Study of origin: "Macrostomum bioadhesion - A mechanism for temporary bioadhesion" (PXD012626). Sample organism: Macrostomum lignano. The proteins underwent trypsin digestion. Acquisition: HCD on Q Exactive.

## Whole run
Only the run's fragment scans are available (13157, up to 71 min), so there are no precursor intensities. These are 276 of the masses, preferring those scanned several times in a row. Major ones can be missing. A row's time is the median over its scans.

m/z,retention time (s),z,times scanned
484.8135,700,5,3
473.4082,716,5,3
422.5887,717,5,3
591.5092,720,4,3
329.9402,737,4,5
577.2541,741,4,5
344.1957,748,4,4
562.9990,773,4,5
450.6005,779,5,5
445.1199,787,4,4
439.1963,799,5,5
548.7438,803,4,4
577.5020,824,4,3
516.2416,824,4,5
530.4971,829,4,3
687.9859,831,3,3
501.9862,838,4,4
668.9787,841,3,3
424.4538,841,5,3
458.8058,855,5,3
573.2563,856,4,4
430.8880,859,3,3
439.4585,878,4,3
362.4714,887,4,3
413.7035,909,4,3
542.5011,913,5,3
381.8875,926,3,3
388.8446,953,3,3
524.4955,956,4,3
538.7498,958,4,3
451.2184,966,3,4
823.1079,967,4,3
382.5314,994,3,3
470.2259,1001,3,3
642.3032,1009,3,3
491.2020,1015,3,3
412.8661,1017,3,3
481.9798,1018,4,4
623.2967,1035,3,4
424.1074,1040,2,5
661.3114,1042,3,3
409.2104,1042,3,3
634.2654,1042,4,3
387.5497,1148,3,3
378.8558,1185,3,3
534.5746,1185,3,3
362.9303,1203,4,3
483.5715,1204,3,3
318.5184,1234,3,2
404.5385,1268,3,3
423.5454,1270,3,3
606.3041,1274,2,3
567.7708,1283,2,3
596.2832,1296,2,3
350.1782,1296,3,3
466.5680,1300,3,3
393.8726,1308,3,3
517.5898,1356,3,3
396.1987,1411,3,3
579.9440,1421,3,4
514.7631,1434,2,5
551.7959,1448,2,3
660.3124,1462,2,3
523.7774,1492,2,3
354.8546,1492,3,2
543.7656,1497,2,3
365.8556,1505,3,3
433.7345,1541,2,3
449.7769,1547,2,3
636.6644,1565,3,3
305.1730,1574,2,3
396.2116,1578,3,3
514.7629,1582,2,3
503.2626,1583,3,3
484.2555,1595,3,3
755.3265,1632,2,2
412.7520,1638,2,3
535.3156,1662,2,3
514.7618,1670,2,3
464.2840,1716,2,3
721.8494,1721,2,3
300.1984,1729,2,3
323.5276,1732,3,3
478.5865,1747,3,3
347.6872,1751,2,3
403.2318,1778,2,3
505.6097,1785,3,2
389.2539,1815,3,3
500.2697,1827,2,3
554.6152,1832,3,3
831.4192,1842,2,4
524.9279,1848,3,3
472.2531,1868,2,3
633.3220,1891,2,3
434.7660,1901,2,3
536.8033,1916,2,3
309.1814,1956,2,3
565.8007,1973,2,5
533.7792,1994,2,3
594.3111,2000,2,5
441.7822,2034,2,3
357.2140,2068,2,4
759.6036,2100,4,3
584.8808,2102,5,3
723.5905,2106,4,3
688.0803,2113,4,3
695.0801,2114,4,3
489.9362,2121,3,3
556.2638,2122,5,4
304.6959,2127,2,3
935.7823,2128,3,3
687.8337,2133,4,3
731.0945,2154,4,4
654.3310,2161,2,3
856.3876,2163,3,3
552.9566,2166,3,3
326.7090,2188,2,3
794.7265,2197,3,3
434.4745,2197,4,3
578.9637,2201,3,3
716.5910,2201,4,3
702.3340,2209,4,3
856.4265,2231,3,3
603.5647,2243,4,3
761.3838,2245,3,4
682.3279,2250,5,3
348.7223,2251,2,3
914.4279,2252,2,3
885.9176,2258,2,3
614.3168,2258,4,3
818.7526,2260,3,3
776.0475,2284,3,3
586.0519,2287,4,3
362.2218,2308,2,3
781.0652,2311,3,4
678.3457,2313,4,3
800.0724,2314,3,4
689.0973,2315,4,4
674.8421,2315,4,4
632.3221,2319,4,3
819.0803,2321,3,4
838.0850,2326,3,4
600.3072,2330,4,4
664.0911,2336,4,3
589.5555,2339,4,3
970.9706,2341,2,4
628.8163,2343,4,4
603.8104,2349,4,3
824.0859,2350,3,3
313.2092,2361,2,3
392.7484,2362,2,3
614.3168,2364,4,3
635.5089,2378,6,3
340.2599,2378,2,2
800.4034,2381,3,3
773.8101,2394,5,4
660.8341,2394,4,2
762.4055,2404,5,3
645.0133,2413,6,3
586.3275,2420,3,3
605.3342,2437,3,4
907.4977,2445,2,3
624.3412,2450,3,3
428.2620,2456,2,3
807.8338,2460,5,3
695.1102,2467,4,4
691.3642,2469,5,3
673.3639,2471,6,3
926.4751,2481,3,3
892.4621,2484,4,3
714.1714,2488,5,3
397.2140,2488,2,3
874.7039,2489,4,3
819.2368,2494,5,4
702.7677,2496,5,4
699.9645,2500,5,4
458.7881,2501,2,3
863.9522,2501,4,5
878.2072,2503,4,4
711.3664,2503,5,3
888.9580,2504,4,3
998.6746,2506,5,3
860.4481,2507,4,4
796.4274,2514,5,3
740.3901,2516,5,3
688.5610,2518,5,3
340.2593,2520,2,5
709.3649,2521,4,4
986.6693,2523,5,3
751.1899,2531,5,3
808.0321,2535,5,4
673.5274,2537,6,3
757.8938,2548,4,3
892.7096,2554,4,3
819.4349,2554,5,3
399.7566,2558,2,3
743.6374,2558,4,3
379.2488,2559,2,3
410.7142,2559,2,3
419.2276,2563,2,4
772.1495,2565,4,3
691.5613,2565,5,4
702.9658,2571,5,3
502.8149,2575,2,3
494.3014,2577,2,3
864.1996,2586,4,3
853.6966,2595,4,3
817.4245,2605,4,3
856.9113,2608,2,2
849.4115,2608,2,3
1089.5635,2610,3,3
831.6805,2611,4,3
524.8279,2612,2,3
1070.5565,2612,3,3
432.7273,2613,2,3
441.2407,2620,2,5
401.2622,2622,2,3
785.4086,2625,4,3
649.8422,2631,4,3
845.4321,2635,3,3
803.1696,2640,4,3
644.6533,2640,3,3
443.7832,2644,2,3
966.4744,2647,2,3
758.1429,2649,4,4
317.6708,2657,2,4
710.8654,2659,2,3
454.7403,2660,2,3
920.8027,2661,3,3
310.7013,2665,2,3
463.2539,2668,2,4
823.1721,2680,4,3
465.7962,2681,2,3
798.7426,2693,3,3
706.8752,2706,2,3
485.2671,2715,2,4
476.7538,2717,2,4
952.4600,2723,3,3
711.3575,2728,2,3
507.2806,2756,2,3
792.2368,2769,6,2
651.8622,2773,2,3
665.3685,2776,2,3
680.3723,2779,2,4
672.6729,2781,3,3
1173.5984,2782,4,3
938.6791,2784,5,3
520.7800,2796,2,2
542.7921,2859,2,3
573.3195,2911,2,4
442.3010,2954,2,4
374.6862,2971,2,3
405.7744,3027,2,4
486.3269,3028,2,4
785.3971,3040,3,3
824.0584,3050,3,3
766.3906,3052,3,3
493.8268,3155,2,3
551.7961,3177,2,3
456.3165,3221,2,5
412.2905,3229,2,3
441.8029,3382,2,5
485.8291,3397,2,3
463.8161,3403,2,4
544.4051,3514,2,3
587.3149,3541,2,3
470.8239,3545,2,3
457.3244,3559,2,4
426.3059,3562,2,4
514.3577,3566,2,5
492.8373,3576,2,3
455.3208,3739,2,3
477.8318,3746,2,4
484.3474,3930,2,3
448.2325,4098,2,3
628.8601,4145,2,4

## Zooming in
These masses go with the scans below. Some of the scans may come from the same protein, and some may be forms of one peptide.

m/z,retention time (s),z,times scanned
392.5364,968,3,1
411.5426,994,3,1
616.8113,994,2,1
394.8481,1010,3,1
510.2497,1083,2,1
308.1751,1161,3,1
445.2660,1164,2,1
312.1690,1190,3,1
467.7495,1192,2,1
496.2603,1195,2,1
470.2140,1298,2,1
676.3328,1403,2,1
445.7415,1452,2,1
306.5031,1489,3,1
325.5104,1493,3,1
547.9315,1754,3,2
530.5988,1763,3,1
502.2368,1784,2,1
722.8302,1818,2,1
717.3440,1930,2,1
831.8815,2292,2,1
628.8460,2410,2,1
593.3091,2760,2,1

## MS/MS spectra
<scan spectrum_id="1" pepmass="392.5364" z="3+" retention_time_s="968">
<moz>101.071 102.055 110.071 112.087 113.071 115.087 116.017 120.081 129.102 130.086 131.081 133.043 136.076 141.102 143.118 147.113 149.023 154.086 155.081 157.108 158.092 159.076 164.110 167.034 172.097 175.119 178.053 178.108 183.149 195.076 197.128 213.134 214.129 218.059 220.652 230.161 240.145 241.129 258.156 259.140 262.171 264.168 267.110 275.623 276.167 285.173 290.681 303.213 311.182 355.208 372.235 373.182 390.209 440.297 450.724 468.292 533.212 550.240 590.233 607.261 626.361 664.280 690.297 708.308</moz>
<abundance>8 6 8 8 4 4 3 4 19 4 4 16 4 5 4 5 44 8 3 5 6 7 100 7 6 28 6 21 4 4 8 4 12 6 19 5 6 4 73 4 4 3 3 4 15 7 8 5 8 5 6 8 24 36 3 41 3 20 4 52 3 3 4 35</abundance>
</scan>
What it could be:
- RTPITGC[Carbamidomethyl]NTR (confidence 0.99)
Source protein: GON domain-containing protein (A0A1I8G1P9)
Labelled peaks: 112.087 is imm(R-NH3) | 131.081 is int. TG-CO | 133.043 is imm(C(cam)) | 157.108 is y1-H2O | 158.092 is y1-NH3 | 159.076 is int. TG | 175.119 is y1 | 178.108 is b3++ | 218.059 is int. GC[Carbamidomethyl] | 230.161 is a2 | 240.145 is b2-H2O | 241.129 is b2-NH3 | 258.156 is b2 | 259.140 is y2-NH3 | 267.110 is y4-NH3++ | 275.623 is y4++ | 276.167 is y2 | 285.173 is b5++ | 355.208 is b3 | 373.182 is y3-NH3 | 390.209 is y3 | 440.297 is a4 | 450.724 is b8++ | 468.292 is b4 | 533.212 is y4-NH3 | 550.240 is y4 | 590.233 is y5-NH3 | 607.261 is y5 | 626.361 is b6 | 690.297 is y6-H2O | 708.308 is y6

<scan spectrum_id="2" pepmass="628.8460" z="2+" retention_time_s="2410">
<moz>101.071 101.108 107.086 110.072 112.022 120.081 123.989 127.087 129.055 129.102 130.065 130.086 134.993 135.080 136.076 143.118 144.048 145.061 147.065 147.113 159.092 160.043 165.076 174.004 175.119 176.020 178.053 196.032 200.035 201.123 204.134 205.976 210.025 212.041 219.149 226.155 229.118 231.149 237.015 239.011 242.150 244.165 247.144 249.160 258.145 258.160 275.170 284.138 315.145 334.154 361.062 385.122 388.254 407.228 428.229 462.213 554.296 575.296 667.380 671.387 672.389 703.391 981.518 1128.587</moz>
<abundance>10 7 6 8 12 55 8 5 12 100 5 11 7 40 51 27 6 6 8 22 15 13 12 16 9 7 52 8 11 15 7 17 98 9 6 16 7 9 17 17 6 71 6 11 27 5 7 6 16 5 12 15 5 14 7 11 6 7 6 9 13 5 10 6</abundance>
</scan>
What it could be:
- KFWQIFYPK (confidence 0.99)
Source protein: GON domain-containing protein (A0A1I8G1P9)
Labelled peaks: 101.071 is imm(Q) | 101.108 is a1 | 120.081 is imm(F) | 129.102 is y1-H2O | 130.086 is y1-NH3 | 136.076 is imm(Y) | 147.113 is y1 | 159.092 is imm(W) | 226.155 is y2-H2O | 244.165 is y2 | 258.160 is b2-H2O | 407.228 is y3 | 428.229 is int. WQI | 462.213 is int. FWQ | 554.296 is y4 | 575.296 is int. FWQI | 667.380 is y5 | 703.391 is b5 | 981.518 is y7 | 1128.587 is y8

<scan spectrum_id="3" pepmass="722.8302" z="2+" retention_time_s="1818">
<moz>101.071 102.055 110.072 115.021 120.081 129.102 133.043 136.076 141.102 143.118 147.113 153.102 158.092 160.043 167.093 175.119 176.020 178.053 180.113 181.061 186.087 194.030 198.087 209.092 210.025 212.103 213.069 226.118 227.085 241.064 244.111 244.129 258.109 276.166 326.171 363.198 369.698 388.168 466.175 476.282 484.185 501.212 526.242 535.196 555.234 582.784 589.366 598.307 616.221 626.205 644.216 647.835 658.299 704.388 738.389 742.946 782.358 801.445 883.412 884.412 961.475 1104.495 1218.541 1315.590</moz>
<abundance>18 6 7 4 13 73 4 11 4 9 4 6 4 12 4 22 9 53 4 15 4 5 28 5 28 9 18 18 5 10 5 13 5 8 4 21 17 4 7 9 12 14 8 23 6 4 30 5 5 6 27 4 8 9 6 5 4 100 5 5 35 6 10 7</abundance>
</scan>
What it could be:
- C[Pyro-carbamidomethyl]PDKC[Carbamidomethyl]PDLISTR (confidence 0.75)
Source protein: GON domain-containing protein (A0A1I8G1P9), if the peptide is right
Labelled peaks: 133.043 is imm(C(cam)) | 158.092 is y1-NH3 | 175.119 is y1 | 213.069 is a2 | 241.064 is b2 | 276.166 is y2 | 326.171 is int. PDL | 363.198 is y3 | 466.175 is b4-H2O | 476.282 is y4 | 484.185 is b4 | 501.212 is int. PDKC[Carbamidomethyl] | 589.366 is y5 | 616.221 is a5 | 626.205 is b5-H2O | 644.216 is b5 | 704.388 is y6 | 801.445 is y7 | 961.475 is y8

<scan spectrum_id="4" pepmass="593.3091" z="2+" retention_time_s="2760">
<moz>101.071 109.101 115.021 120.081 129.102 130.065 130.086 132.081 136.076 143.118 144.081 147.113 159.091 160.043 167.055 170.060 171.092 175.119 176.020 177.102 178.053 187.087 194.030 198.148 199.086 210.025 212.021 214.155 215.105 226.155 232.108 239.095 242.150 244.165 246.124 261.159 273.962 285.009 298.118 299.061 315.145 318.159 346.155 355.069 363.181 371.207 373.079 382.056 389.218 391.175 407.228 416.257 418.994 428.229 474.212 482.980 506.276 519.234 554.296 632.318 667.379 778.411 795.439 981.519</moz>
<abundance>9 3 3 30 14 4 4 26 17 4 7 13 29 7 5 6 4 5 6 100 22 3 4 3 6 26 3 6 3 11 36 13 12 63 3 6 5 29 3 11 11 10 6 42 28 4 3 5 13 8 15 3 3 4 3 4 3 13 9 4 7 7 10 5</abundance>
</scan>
Relative to scan 2, the neutral mass is about 71.07 Da lighter. Shared peaks include that scan's y1, y2, y3, y4, y5 and y7. Shifted by that mass: that scan's b5 to 632.318 (b4 here).
What it could be:
- [Carbamidomethyl]-FWQIFYPK (confidence 0.90)
Source protein: GON domain-containing protein (A0A1I8G1P9)
Labelled peaks: 101.071 is imm(Q) | 120.081 is imm(F) | 129.102 is y1-H2O | 130.086 is y1-NH3 | 136.076 is imm(Y) | 147.113 is y1 | 159.091 is imm(W) | 177.102 is a1 | 214.155 is int. QI-CO | 226.155 is y2-H2O | 242.150 is int. QI | 244.165 is y2 | 261.159 is int. IF | 315.145 is int. WQ | 363.181 is a2 | 389.218 is y3-H2O | 391.175 is b2 | 407.228 is y3 | 428.229 is int. WQI | 519.234 is b3 | 554.296 is y4 | 632.318 is b4 | 667.379 is y5 | 778.411 is y6-NH3 | 795.439 is y6 | 981.519 is y7

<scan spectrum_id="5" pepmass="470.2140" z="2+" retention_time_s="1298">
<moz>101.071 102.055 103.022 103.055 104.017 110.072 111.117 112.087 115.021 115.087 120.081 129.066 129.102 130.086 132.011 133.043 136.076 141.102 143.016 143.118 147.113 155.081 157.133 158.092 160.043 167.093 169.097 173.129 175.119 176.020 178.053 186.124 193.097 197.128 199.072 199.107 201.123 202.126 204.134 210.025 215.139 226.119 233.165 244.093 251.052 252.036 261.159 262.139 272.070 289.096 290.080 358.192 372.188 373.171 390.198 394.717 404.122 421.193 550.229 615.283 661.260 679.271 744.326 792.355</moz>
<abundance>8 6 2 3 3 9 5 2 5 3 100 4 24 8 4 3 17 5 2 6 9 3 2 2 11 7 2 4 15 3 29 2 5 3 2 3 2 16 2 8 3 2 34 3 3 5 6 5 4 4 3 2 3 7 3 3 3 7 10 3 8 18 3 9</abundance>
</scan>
What it could be:
- FLEC[Carbamidomethyl]QDK (confidence 0.99)
Source protein: GON domain-containing protein (A0A1I8G1P9)
Labelled peaks: 101.071 is imm(Q) | 102.055 is imm(E) | 120.081 is imm(F) | 129.102 is y1-H2O | 130.086 is y1-NH3 | 133.043 is imm(C(cam)) | 147.113 is y1 | 233.165 is a2 | 244.093 is int. QD | 261.159 is b2 | 262.139 is y2 | 272.070 is int. EC[Carbamidomethyl]-H2O | 289.096 is int. C[Carbamidomethyl]Q | 290.080 is int. EC[Carbamidomethyl] | 372.188 is b3-H2O | 373.171 is y3-NH3 | 390.198 is b3 | 404.122 is int. C[Carbamidomethyl]QD | 550.229 is b4 | 661.260 is b5-NH3 | 679.271 is y5 | 792.355 is y6

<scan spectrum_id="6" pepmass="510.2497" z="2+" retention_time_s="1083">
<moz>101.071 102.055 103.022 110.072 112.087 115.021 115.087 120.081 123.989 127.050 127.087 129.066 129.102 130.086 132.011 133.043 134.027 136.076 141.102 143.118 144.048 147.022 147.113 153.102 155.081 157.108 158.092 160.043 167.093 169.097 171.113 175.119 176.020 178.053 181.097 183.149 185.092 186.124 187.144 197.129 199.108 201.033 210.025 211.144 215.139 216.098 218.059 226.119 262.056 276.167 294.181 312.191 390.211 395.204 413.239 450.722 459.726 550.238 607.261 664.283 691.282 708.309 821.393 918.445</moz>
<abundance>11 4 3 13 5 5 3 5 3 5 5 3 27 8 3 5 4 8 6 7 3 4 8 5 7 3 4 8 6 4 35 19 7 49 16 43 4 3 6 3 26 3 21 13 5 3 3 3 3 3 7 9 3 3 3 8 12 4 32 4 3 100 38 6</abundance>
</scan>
Against scan 1, this peptide measures about 156.10 Da lighter. The peaks in common include that scan's y1, y2, y3, y4, y5 and y6. Shifted by that mass: that scan's b3 to 199.108 (b2 here), b4 to 312.191 (b3 here).
What it could be:
- TPITGC[Carbamidomethyl]NTR (confidence 0.99)
Source protein: GON domain-containing protein (A0A1I8G1P9)
Labelled peaks: 112.087 is imm(R-NH3) | 133.043 is imm(C(cam)) | 157.108 is y1-H2O | 158.092 is y1-NH3 | 171.113 is a2 | 175.119 is y1 | 181.097 is b2-H2O | 183.149 is int. PI-CO | 187.144 is int. IT-CO | 197.129 is int. IT-H2O | 199.108 is b2 | 211.144 is int. PI | 215.139 is int. IT | 216.098 is int. NT | 218.059 is int. GC[Carbamidomethyl] | 276.167 is y2 | 294.181 is b3-H2O | 312.191 is b3 | 390.211 is y3 | 413.239 is b4 | 450.722 is y8-H2O++ | 459.726 is y8++ | 550.238 is y4 | 607.261 is y5 | 691.282 is y6-NH3 | 708.309 is y6 | 821.393 is y7 | 918.445 is y8

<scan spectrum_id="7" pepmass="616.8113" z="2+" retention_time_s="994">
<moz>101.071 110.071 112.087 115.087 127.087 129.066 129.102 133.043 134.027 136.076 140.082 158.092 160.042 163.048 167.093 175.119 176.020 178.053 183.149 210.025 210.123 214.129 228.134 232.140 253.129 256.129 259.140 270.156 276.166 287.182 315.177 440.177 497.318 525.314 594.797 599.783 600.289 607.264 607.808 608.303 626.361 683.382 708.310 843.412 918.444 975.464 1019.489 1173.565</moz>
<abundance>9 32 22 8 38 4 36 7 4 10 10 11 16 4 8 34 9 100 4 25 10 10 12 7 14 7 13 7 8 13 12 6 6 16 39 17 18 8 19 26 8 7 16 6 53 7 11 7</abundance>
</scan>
Against scan 1, this peptide measures about 57.02 Da heavier. Shared peaks include that scan's y1, y2, y5 and y6. Moved by the same mass: that scan's b2 to 315.177, b4 to 525.314, b6 to 683.382.
What it could be:
- [Carbamidomethyl]-RTPITGC[Carbamidomethyl]NTR (confidence 0.90)
Source protein: GON domain-containing protein (A0A1I8G1P9)
Labelled peaks: 112.087 is imm(R-NH3) | 133.043 is imm(C(cam)) | 158.092 is y1-NH3 | 175.119 is y1 | 214.129 is b1 | 259.140 is y2-NH3 | 276.166 is y2 | 287.182 is a2 | 315.177 is b2 | 497.318 is a4 | 525.314 is b4 | 607.264 is y5 | 607.808 is p-H2O++ | 608.303 is p-NH3++ | 626.361 is b5 | 683.382 is b6 | 708.310 is y6 | 843.412 is b7 | 918.444 is y8 | 1019.489 is y9

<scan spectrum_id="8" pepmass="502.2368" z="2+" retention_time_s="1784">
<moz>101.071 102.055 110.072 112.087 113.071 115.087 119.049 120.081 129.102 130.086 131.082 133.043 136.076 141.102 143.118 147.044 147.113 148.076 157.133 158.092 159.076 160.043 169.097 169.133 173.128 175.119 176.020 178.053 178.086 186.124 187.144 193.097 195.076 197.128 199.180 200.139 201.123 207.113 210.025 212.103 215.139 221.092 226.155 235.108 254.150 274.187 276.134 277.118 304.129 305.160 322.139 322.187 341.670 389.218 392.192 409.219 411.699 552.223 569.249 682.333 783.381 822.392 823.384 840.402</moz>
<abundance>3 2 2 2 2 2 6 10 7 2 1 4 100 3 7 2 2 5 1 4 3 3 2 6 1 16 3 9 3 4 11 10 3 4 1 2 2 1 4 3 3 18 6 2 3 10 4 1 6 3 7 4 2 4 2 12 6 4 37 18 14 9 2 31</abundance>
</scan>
What it could be:
- YGTLC[Carbamidomethyl]SFR (confidence 0.99)
Source protein: GON domain-containing protein (A0A1I8G1P9)
Labelled peaks: 112.087 is imm(R-NH3) | 120.081 is imm(F) | 131.082 is int. GT-CO | 133.043 is imm(C(cam)) | 136.076 is imm(Y) | 158.092 is y1-NH3 | 159.076 is int. GT | 175.119 is y1 | 187.144 is int. TL-CO | 193.097 is a2 | 197.128 is int. TL-H2O | 207.113 is int. SF-CO | 215.139 is int. TL | 221.092 is b2 | 235.108 is int. SF | 304.129 is b3-H2O | 305.160 is y2-NH3 | 322.139 is b3 | 322.187 is y2 | 341.670 is y5++ | 392.192 is y6++ | 409.219 is y3 | 411.699 is y7-H2O++ | 552.223 is y4-NH3 | 569.249 is y4 | 682.333 is y5 | 783.381 is y6 | 822.392 is y7-H2O | 840.402 is y7

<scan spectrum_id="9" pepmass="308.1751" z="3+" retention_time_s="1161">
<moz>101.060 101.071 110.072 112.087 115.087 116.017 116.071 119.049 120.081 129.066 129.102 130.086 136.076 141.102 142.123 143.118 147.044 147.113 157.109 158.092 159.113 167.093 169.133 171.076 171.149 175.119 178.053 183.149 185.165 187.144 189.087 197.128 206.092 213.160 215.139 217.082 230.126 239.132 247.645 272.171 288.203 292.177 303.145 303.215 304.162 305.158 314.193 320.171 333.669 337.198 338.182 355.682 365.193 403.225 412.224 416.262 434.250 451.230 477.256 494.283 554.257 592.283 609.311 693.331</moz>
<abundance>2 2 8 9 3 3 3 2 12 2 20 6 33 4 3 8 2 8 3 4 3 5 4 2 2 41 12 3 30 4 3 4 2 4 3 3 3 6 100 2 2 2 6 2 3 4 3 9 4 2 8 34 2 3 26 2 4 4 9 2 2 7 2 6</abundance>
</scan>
What it could be:
- VITDYRR (confidence 0.99)
Source protein: GON domain-containing protein (A0A1I8G1P9)
Labelled peaks: 112.087 is imm(R-NH3) | 136.076 is imm(Y) | 157.109 is y1-H2O | 158.092 is y1-NH3 | 175.119 is y1 | 185.165 is a2 | 187.144 is int. IT-CO | 189.087 is int. TD-CO | 197.128 is int. IT-H2O | 213.160 is b2 | 215.139 is int. IT | 217.082 is int. TD | 239.132 is y3-NH3++ | 247.645 is y3++ | 292.177 is int. YR-CO | 305.158 is y4++ | 314.193 is y2-NH3 | 320.171 is int. YR | 355.682 is y5++ | 412.224 is y6++ | 477.256 is y3-NH3 | 494.283 is y3 | 592.283 is y4-NH3 | 609.311 is y4 | 693.331 is y5-NH3

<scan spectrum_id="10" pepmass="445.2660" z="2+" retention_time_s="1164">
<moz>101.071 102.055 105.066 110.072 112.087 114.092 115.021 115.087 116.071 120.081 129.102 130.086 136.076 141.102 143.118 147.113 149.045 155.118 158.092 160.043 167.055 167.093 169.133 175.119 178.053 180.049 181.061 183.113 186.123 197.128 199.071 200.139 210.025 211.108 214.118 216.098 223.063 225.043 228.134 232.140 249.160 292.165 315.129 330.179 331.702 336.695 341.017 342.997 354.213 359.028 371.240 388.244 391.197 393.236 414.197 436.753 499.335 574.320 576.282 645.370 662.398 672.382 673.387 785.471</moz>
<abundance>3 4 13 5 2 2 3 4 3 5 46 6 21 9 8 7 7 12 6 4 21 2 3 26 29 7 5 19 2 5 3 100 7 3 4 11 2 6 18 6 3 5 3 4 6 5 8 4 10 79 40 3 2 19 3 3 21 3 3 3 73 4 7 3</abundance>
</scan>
What it could be:
- NIYKPVR (confidence 0.99)
Source protein: GON domain-containing protein (A0A1I8G1P9)
Labelled peaks: 112.087 is imm(R-NH3) | 136.076 is imm(Y) | 158.092 is y1-NH3 | 169.133 is int. PV-CO | 175.119 is y1 | 197.128 is int. PV | 200.139 is a2 | 211.108 is b2-NH3 | 228.134 is b2 | 292.165 is int. YK | 331.702 is y5++ | 354.213 is y3-NH3 | 371.240 is y3 | 388.244 is y6++ | 391.197 is b3 | 436.753 is p-NH3++ | 499.335 is y4 | 645.370 is y5-NH3 | 662.398 is y5

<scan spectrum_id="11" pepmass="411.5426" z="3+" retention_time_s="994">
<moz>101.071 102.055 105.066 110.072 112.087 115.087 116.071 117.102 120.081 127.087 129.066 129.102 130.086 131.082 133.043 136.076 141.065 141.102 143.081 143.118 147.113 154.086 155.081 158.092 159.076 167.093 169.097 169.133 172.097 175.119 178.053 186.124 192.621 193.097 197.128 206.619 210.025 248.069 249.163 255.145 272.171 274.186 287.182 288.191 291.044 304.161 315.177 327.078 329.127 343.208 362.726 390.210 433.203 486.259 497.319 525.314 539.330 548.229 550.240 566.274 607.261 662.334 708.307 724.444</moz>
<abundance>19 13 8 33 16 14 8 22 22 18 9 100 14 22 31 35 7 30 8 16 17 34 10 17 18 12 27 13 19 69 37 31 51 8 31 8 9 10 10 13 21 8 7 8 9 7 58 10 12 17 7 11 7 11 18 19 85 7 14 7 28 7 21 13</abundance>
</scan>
Same neutral mass as scan 7, at another charge and at about the same time. The peaks in common include scan 7's b2, b4, y1, y5 and y6.
What it could be:
- [Carbamidomethyl]-RTPITGC[Carbamidomethyl]NTR (confidence 0.65)
Source protein: GON domain-containing protein (A0A1I8G1P9), if the peptide is right
Labelled peaks: 112.087 is imm(R-NH3) | 133.043 is imm(C(cam)) | 158.092 is b2++ | 175.119 is y1 | 206.619 is b3++ | 287.182 is a2 | 315.177 is b2 | 390.210 is y3 | 497.319 is a4 | 525.314 is b4 | 550.240 is y4 | 607.261 is y5 | 708.307 is y6

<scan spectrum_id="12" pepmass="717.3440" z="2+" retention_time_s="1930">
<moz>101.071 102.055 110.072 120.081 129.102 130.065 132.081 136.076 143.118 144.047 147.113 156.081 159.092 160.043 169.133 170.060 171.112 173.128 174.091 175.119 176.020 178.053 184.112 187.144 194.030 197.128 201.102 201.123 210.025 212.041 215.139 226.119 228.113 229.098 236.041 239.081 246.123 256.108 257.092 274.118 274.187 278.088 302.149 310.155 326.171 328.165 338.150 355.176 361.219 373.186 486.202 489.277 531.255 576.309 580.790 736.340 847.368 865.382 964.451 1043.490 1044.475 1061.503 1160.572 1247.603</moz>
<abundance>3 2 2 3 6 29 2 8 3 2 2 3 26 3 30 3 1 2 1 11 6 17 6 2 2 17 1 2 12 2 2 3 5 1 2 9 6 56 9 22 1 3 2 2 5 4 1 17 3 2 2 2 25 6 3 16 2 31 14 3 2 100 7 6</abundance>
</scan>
What it could be:
- WSVPVEC[Carbamidomethyl]SQSVR (confidence 0.99)
Source protein: GON domain-containing protein (A0A1I8G1P9)
Labelled peaks: 101.071 is imm(Q) | 102.055 is imm(E) | 159.092 is imm(W) | 169.133 is int. VP-CO | 175.119 is y1 | 197.128 is int. VP | 246.123 is a2 | 256.108 is b2-H2O | 274.118 is b2 | 274.187 is y2 | 326.171 is int. PVE | 355.176 is b3-H2O | 361.219 is y3 | 373.186 is b3 | 486.202 is int. PVEC[Carbamidomethyl] | 489.277 is y4 | 531.255 is y9++ | 576.309 is y5 | 580.790 is y10++ | 736.340 is y6 | 847.368 is y7-H2O | 865.382 is y7 | 964.451 is y8 | 1043.490 is y9-H2O | 1044.475 is y9-NH3 | 1061.503 is y9 | 1160.572 is y10 | 1247.603 is y11

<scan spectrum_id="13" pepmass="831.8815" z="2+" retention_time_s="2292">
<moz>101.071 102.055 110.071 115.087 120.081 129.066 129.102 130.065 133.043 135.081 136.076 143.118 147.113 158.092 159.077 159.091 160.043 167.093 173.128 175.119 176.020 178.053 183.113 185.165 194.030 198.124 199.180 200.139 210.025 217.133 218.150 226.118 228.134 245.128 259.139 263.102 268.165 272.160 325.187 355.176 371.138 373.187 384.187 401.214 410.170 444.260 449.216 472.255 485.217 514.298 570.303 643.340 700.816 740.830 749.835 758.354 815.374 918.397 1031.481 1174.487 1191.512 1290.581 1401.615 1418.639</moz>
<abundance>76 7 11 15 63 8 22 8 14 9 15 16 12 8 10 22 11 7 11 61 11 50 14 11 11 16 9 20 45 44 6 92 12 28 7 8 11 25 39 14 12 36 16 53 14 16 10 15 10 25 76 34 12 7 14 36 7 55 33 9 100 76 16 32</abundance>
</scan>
What it could be:
- FPQVC[Carbamidomethyl]IC[Carbamidomethyl]DELPER (confidence 0.99)
Source protein: GON domain-containing protein (A0A1I8G1P9)
Labelled peaks: 101.071 is imm(Q) | 102.055 is imm(E) | 120.081 is imm(F) | 133.043 is imm(C(cam)) | 158.092 is y1-NH3 | 175.119 is y1 | 198.124 is int. PQ-CO | 200.139 is int. QV-CO | 217.133 is a2 | 226.118 is int. PQ | 228.134 is int. QV | 245.128 is b2 | 325.187 is int. PQV | 355.176 is b3-H2O | 373.187 is b3 | 384.187 is y3-NH3 | 401.214 is y3 | 444.260 is a4 | 472.255 is b4 | 485.217 is int. PQVC[Carbamidomethyl] | 514.298 is y4 | 643.340 is y5 | 700.816 is y11-H2O++ | 749.835 is y12-NH3++ | 918.397 is y7 | 1031.481 is y8 | 1174.487 is y9-NH3 | 1191.512 is y9 | 1290.581 is y10 | 1401.615 is y11-NH3 | 1418.639 is y11

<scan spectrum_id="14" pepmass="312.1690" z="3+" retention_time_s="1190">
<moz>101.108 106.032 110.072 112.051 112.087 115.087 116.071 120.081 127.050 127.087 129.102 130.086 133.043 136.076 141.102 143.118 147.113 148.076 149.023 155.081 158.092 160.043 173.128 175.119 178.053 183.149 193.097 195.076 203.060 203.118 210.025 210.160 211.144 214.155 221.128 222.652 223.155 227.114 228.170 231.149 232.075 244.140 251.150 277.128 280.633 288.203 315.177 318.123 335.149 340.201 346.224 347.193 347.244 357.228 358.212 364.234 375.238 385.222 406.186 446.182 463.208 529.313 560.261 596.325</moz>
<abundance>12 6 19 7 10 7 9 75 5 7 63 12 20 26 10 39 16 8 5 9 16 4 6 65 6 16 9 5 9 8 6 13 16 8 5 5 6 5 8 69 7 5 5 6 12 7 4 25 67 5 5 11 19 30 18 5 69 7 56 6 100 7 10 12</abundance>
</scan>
What it could be:
- KVFPGAC[Carbamidomethyl]R (confidence 0.99)
Source protein: GON domain-containing protein (A0A1I8G1P9)
Labelled peaks: 101.108 is a1 | 112.087 is imm(R-NH3) | 120.081 is imm(F) | 127.087 is int. PG-CO | 133.043 is imm(C(cam)) | 155.081 is int. PG | 158.092 is y1-NH3 | 175.119 is y1 | 210.160 is b2-H2O | 211.144 is b2-NH3 | 228.170 is b2 | 232.075 is int. AC[Carbamidomethyl] | 280.633 is y5++ | 318.123 is y2-NH3 | 335.149 is y2 | 347.244 is a3 | 357.228 is b3-H2O | 358.212 is b3-NH3 | 375.238 is b3 | 406.186 is y3 | 446.182 is y4-NH3 | 463.208 is y4 | 529.313 is b5 | 560.261 is y5

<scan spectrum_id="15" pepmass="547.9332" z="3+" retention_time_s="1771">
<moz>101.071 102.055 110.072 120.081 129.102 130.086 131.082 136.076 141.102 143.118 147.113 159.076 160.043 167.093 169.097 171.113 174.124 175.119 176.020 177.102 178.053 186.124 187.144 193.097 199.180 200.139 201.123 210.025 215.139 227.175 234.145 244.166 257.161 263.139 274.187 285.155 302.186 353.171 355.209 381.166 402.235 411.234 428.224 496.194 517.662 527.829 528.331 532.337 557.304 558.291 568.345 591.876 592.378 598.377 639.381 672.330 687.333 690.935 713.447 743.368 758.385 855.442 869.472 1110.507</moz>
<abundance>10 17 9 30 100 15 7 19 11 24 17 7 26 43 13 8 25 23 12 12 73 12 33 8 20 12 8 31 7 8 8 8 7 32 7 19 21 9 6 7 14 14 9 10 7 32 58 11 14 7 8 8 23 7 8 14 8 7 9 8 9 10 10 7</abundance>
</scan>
What it could be:
- [Carbamidomethyl]-HWDYKPPC[Carbamidomethyl]VPASK (confidence 0.45)
- H[Carbamidomethyl]WDYKPPC[Carbamidomethyl]VPASK (confidence 0.30)
These differ only in where the modification sits.
Source protein: GON domain-containing protein (A0A1I8G1P9), if the peptide is right
Labelled peaks for the first candidate: 110.072 is imm(H) | 129.102 is y1-H2O | 130.086 is y1-NH3 | 136.076 is imm(Y) | 147.113 is y1 | 167.093 is a1 | 234.145 is y2 | 353.171 is a2 | 381.166 is b2 | 402.235 is y4 | 428.224 is y8++ | 496.194 is b3 | 758.385 is y7 | 855.442 is y8

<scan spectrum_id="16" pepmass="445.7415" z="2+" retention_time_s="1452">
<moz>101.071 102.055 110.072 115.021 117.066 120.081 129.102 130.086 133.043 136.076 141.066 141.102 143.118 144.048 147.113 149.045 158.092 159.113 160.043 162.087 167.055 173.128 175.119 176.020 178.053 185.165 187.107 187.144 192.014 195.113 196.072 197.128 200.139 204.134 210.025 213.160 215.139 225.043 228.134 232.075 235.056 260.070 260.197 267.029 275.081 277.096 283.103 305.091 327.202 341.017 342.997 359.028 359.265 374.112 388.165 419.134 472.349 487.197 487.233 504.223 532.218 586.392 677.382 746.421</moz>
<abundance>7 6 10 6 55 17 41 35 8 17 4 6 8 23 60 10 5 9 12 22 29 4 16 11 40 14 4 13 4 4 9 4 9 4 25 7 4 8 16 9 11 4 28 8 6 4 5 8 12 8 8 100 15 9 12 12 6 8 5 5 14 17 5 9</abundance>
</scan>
What it could be:
- [Carbamidomethyl]-SC[Carbamidomethyl]NIVIK (confidence 0.90)
Source protein: GON domain-containing protein (A0A1I8G1P9)
Labelled peaks: 117.066 is a1 | 129.102 is y1-H2O | 130.086 is y1-NH3 | 133.043 is imm(C(cam)) | 147.113 is y1 | 260.197 is y2 | 277.096 is a2 | 305.091 is b2 | 327.202 is int. NIV | 359.265 is y3 | 388.165 is int. C[Carbamidomethyl]NI | 419.134 is b3 | 472.349 is y4 | 487.233 is int. C[Carbamidomethyl]NIV | 504.223 is a4 | 532.218 is b4 | 586.392 is y5 | 746.421 is y6

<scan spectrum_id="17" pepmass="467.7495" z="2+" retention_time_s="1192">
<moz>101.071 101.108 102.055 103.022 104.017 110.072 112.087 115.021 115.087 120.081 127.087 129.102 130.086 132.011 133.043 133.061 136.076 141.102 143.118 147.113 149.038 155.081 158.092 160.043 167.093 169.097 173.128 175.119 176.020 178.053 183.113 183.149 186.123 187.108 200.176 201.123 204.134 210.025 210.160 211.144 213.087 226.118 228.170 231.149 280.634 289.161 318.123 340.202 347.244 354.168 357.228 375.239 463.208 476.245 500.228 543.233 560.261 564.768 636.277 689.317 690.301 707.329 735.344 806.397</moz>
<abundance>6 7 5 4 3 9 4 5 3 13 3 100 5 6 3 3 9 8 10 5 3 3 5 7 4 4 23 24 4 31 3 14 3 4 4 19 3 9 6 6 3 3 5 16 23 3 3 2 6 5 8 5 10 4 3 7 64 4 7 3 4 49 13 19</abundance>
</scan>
Same neutral mass as scan 14, at another charge and at about the same time. Recurring here: scan 14's b2, b3, y1, y4, y5 and y5++.
What it could be:
- KVFPGAC[Carbamidomethyl]R (confidence 0.99)
Source protein: GON domain-containing protein (A0A1I8G1P9)
Labelled peaks: 101.108 is a1 | 112.087 is imm(R-NH3) | 120.081 is imm(F) | 127.087 is int. PG-CO | 133.043 is imm(C(cam)) | 155.081 is int. PG | 158.092 is y1-NH3 | 175.119 is y1 | 200.176 is a2 | 210.160 is b2-H2O | 211.144 is b2-NH3 | 226.118 is int. PGA | 228.170 is b2 | 280.634 is y5++ | 318.123 is y2-NH3 | 347.244 is a3 | 354.168 is y6++ | 357.228 is b3-H2O | 375.239 is b3 | 463.208 is y4 | 543.233 is y5-NH3 | 560.261 is y5 | 690.301 is y6-NH3 | 707.329 is y6 | 806.397 is y7

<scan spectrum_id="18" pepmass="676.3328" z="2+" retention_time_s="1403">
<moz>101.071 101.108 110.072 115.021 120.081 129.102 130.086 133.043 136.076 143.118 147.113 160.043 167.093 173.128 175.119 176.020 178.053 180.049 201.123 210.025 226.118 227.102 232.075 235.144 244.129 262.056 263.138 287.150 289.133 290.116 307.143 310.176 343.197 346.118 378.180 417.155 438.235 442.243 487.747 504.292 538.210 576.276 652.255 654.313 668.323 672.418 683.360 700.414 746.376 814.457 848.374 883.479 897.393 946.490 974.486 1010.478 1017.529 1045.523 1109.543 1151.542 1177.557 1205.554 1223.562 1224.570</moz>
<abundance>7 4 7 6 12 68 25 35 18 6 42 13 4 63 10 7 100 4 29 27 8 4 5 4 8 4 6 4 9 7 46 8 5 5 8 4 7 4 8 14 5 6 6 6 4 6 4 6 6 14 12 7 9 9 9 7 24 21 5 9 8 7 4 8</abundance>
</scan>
What it could be:
- TVFRPVNC[Carbamidomethyl]AC[Carbamidomethyl]K (confidence 0.99)
Source protein: GON domain-containing protein (A0A1I8G1P9)
Labelled peaks: 101.108 is imm(K) | 120.081 is imm(F) | 129.102 is y1-H2O | 130.086 is y1-NH3 | 133.043 is imm(C(cam)) | 147.113 is y1 | 173.128 is a2 | 201.123 is b2 | 232.075 is int. C[Carbamidomethyl]A | 289.133 is y2-H2O | 290.116 is y2-NH3 | 307.143 is y2 | 346.118 is int. NC[Carbamidomethyl]A | 378.180 is y3 | 487.747 is b8++ | 504.292 is b4 | 538.210 is y4 | 576.276 is y9++ | 652.255 is y5 | 672.418 is a6 | 700.414 is b6 | 814.457 is b7 | 848.374 is y7 | 946.490 is a8 | 974.486 is b8 | 1017.529 is a9 | 1045.523 is b9 | 1151.542 is y9 | 1177.557 is a10 | 1205.554 is b10

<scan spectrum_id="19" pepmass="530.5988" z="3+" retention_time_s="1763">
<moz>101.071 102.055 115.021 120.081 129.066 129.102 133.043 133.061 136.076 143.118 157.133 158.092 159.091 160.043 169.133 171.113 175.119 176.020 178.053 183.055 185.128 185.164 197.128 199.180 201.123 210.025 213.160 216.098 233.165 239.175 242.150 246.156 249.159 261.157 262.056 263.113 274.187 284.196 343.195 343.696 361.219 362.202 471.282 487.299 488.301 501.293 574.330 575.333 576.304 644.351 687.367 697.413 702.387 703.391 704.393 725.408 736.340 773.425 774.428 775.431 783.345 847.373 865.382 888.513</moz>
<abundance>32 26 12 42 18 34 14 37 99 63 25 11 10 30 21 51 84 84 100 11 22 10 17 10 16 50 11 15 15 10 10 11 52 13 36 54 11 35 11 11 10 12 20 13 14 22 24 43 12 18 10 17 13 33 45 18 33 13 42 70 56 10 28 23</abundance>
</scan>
Compared with scan 12, the neutral mass is about 156.10 Da heavier. Recurring here: scan 12's y1, y2, y3, y5, y6 and y7.
What it could be:
- RWSVPVEC[Carbamidomethyl]SQSVR (confidence 0.90)
Source protein: GON domain-containing protein (A0A1I8G1P9)
Labelled peaks: 101.071 is imm(Q) | 102.055 is imm(E) | 133.043 is imm(C(cam)) | 158.092 is y1-NH3 | 159.091 is imm(W) | 175.119 is y1 | 274.187 is y2 | 361.219 is y3 | 576.304 is y5 | 697.413 is a6 | 725.408 is b6 | 736.340 is y6 | 847.373 is y7-H2O | 865.382 is y7

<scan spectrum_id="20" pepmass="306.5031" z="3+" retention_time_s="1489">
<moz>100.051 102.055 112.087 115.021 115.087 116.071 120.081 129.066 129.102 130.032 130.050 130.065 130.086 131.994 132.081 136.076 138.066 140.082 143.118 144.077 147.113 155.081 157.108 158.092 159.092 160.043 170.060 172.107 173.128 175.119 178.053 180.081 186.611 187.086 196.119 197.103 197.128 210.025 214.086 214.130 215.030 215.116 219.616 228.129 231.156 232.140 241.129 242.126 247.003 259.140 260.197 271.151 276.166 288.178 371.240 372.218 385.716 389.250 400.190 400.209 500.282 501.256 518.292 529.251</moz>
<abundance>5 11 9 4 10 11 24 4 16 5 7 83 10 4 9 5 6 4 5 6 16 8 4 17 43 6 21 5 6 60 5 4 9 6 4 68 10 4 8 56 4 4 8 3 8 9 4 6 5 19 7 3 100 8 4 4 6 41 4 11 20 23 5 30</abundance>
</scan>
What it could be:
- GRWEITR (confidence 0.99)
Source protein: GON domain-containing protein (A0A1I8G1P9)
Labelled peaks: 102.055 is imm(E) | 112.087 is imm(R-NH3) | 157.108 is y1-H2O | 158.092 is y1-NH3 | 159.092 is imm(W) | 175.119 is y1 | 196.119 is b2-H2O | 197.103 is b2-NH3 | 214.130 is b2 | 259.140 is y2-NH3 | 276.166 is y2 | 371.240 is y3-H2O | 372.218 is a3 | 389.250 is y3 | 400.209 is b3 | 500.282 is y4-H2O | 501.256 is a4 | 518.292 is y4 | 529.251 is b4

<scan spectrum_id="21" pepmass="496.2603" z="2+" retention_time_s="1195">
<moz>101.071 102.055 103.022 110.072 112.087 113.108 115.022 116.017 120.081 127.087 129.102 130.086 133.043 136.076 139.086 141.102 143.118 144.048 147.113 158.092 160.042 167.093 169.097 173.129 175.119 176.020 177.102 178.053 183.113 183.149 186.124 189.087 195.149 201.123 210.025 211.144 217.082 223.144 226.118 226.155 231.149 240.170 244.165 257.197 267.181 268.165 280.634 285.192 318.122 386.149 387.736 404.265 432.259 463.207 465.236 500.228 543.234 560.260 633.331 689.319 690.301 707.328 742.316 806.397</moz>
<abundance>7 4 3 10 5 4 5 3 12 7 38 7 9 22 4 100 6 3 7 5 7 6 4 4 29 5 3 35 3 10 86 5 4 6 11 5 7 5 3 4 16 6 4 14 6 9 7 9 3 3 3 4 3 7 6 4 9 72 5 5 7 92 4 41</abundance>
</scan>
Against scan 14, this peptide measures about 57.02 Da heavier. The peaks in common include that scan's y1, y4, y5 and y5++. Shifted by that mass: scan 14's b2 to 285.192, b3 to 432.259.
What it could be:
- [Carbamidomethyl]-KVFPGAC[Carbamidomethyl]R (confidence 0.75)
- K[Carbamidomethyl]VFPGAC[Carbamidomethyl]R (confidence 0.10)
These differ only in where the modification sits.
Source protein: GON domain-containing protein (A0A1I8G1P9)
Labelled peaks for the first candidate: 112.087 is imm(R-NH3) | 120.081 is imm(F) | 133.043 is imm(C(cam)) | 158.092 is y1-NH3 | 175.119 is y1 | 186.124 is b1 | 226.118 is int. PGA | 257.197 is a2 | 267.181 is b2-H2O | 268.165 is b2-NH3 | 280.634 is y5++ | 285.192 is b2 | 318.122 is y2-NH3 | 386.149 is int. PGAC[Carbamidomethyl] | 404.265 is a3 | 432.259 is b3 | 463.207 is y4 | 543.234 is y5-NH3 | 560.260 is y5 | 690.301 is y6-NH3 | 707.328 is y6 | 806.397 is y7

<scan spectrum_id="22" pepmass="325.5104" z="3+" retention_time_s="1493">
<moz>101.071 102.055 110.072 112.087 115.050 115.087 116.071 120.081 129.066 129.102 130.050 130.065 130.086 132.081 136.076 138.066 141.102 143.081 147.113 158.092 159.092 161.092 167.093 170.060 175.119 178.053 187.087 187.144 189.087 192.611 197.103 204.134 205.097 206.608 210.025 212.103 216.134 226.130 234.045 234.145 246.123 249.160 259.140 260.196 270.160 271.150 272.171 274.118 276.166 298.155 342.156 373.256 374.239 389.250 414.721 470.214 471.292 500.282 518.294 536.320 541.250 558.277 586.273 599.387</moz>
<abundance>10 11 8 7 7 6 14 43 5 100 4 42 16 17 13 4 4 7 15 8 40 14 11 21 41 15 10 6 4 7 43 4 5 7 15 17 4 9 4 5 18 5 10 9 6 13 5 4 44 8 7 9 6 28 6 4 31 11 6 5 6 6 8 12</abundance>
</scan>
Relative to scan 20, the neutral mass is about 57.02 Da heavier. The peaks in common include scan 20's y1, y2, y3 and y4. Shifted by that mass: that scan's b2 to 271.150, b4 to 586.273.
What it could be:
- [Carbamidomethyl]-GRWEITR (confidence 0.60)
Source protein: GON domain-containing protein (A0A1I8G1P9), if the peptide is right
Labelled peaks: 102.055 is imm(E) | 112.087 is imm(R-NH3) | 115.050 is b1 | 158.092 is y1-NH3 | 159.092 is imm(W) | 175.119 is y1 | 259.140 is y2-NH3 | 271.150 is b2 | 276.166 is y2 | 389.250 is y3 | 500.282 is y4-H2O | 518.294 is y4 | 558.277 is a4 | 586.273 is b4

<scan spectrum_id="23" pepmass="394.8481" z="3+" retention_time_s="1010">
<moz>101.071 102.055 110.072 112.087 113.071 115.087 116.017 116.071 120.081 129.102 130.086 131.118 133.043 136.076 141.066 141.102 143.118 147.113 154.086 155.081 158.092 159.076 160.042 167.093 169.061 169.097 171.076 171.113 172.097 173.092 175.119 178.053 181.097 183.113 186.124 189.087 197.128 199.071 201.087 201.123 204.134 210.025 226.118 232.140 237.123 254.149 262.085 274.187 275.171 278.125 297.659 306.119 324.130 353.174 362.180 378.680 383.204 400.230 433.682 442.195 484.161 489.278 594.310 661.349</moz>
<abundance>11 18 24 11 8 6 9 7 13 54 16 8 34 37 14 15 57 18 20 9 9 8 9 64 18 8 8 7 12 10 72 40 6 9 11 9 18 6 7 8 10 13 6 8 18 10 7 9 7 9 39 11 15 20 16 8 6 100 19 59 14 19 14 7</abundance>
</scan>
What it could be:
- EGLC[Carbamidomethyl]EH[Carbamidomethyl]PQR (confidence 0.90)
Source protein: GON domain-containing protein (A0A1I8G1P9)
Labelled peaks: 101.071 is imm(Q) | 102.055 is a1 | 110.072 is imm(H) | 112.087 is imm(R-NH3) | 133.043 is imm(C(cam)) | 158.092 is y1-NH3 | 159.076 is a2 | 169.061 is b2-H2O | 175.119 is y1 | 297.659 is y4++ | 353.174 is y5-H2O++ | 362.180 is y5++ | 383.204 is y3-NH3 | 400.230 is y3 | 433.682 is y6-NH3++ | 442.195 is y6++ | 484.161 is int. C[Carbamidomethyl]EH[Carbamidomethyl] | 594.310 is y4

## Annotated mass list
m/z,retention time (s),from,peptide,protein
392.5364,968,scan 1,RTPITGC[Carbamidomethyl]NTR,GON domain-containing protein (A0A1I8G1P9)
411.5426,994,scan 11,[Carbamidomethyl]-RTPITGC[Carbamidomethyl]NTR (uncertain),"GON domain-containing protein (A0A1I8G1P9), if the peptide is right"
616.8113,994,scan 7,[Carbamidomethyl]-RTPITGC[Carbamidomethyl]NTR,GON domain-containing protein (A0A1I8G1P9)
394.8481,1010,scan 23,EGLC[Carbamidomethyl]EH[Carbamidomethyl]PQR,GON domain-containing protein (A0A1I8G1P9)
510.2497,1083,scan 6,TPITGC[Carbamidomethyl]NTR,GON domain-containing protein (A0A1I8G1P9)
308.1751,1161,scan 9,VITDYRR,GON domain-containing protein (A0A1I8G1P9)
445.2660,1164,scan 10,NIYKPVR,GON domain-containing protein (A0A1I8G1P9)
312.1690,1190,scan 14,KVFPGAC[Carbamidomethyl]R,GON domain-containing protein (A0A1I8G1P9)
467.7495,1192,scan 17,KVFPGAC[Carbamidomethyl]R,GON domain-containing protein (A0A1I8G1P9)
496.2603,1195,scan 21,[Carbamidomethyl]-KVFPGAC[Carbamidomethyl]R (site uncertain),GON domain-containing protein (A0A1I8G1P9)
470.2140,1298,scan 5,FLEC[Carbamidomethyl]QDK,GON domain-containing protein (A0A1I8G1P9)
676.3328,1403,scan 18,TVFRPVNC[Carbamidomethyl]AC[Carbamidomethyl]K,GON domain-containing protein (A0A1I8G1P9)
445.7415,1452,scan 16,[Carbamidomethyl]-SC[Carbamidomethyl]NIVIK,GON domain-containing protein (A0A1I8G1P9)
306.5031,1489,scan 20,GRWEITR,GON domain-containing protein (A0A1I8G1P9)
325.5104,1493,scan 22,[Carbamidomethyl]-GRWEITR (uncertain),"GON domain-containing protein (A0A1I8G1P9), if the peptide is right"
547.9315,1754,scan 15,[Carbamidomethyl]-HWDYKPPC[Carbamidomethyl]VPASK (only a guess),"GON domain-containing protein (A0A1I8G1P9), if the peptide is right"
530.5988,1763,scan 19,RWSVPVEC[Carbamidomethyl]SQSVR,GON domain-containing protein (A0A1I8G1P9)
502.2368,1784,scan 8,YGTLC[Carbamidomethyl]SFR,GON domain-containing protein (A0A1I8G1P9)
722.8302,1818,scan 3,C[Pyro-carbamidomethyl]PDKC[Carbamidomethyl]PDLISTR (uncertain),"GON domain-containing protein (A0A1I8G1P9), if the peptide is right"
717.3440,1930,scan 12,WSVPVEC[Carbamidomethyl]SQSVR,GON domain-containing protein (A0A1I8G1P9)
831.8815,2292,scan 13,FPQVC[Carbamidomethyl]IC[Carbamidomethyl]DELPER,GON domain-containing protein (A0A1I8G1P9)
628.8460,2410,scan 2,KFWQIFYPK,GON domain-containing protein (A0A1I8G1P9)
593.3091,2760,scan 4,[Carbamidomethyl]-FWQIFYPK,GON domain-containing protein (A0A1I8G1P9)

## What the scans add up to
- Scans 1, 2, 4, 5, 6, 7, 8, 9, 10, 12, 13, 14, 16, 17, 18, 19, 20, 21 and 23: 16 peptides of GON domain-containing protein (A0A1I8G1P9). These scans cover residues 2552-2564, 2596-2602, 2696-2708, 2724-2734, 2927-2936, 3052-3059, 3088-3094, 3102-3110, 3120-3126, 3134-3141, 3247-3253, 3286-3292 and 3379-3387 of its 4800 residues. Scans 3, 11, 15 and 22 may belong here too.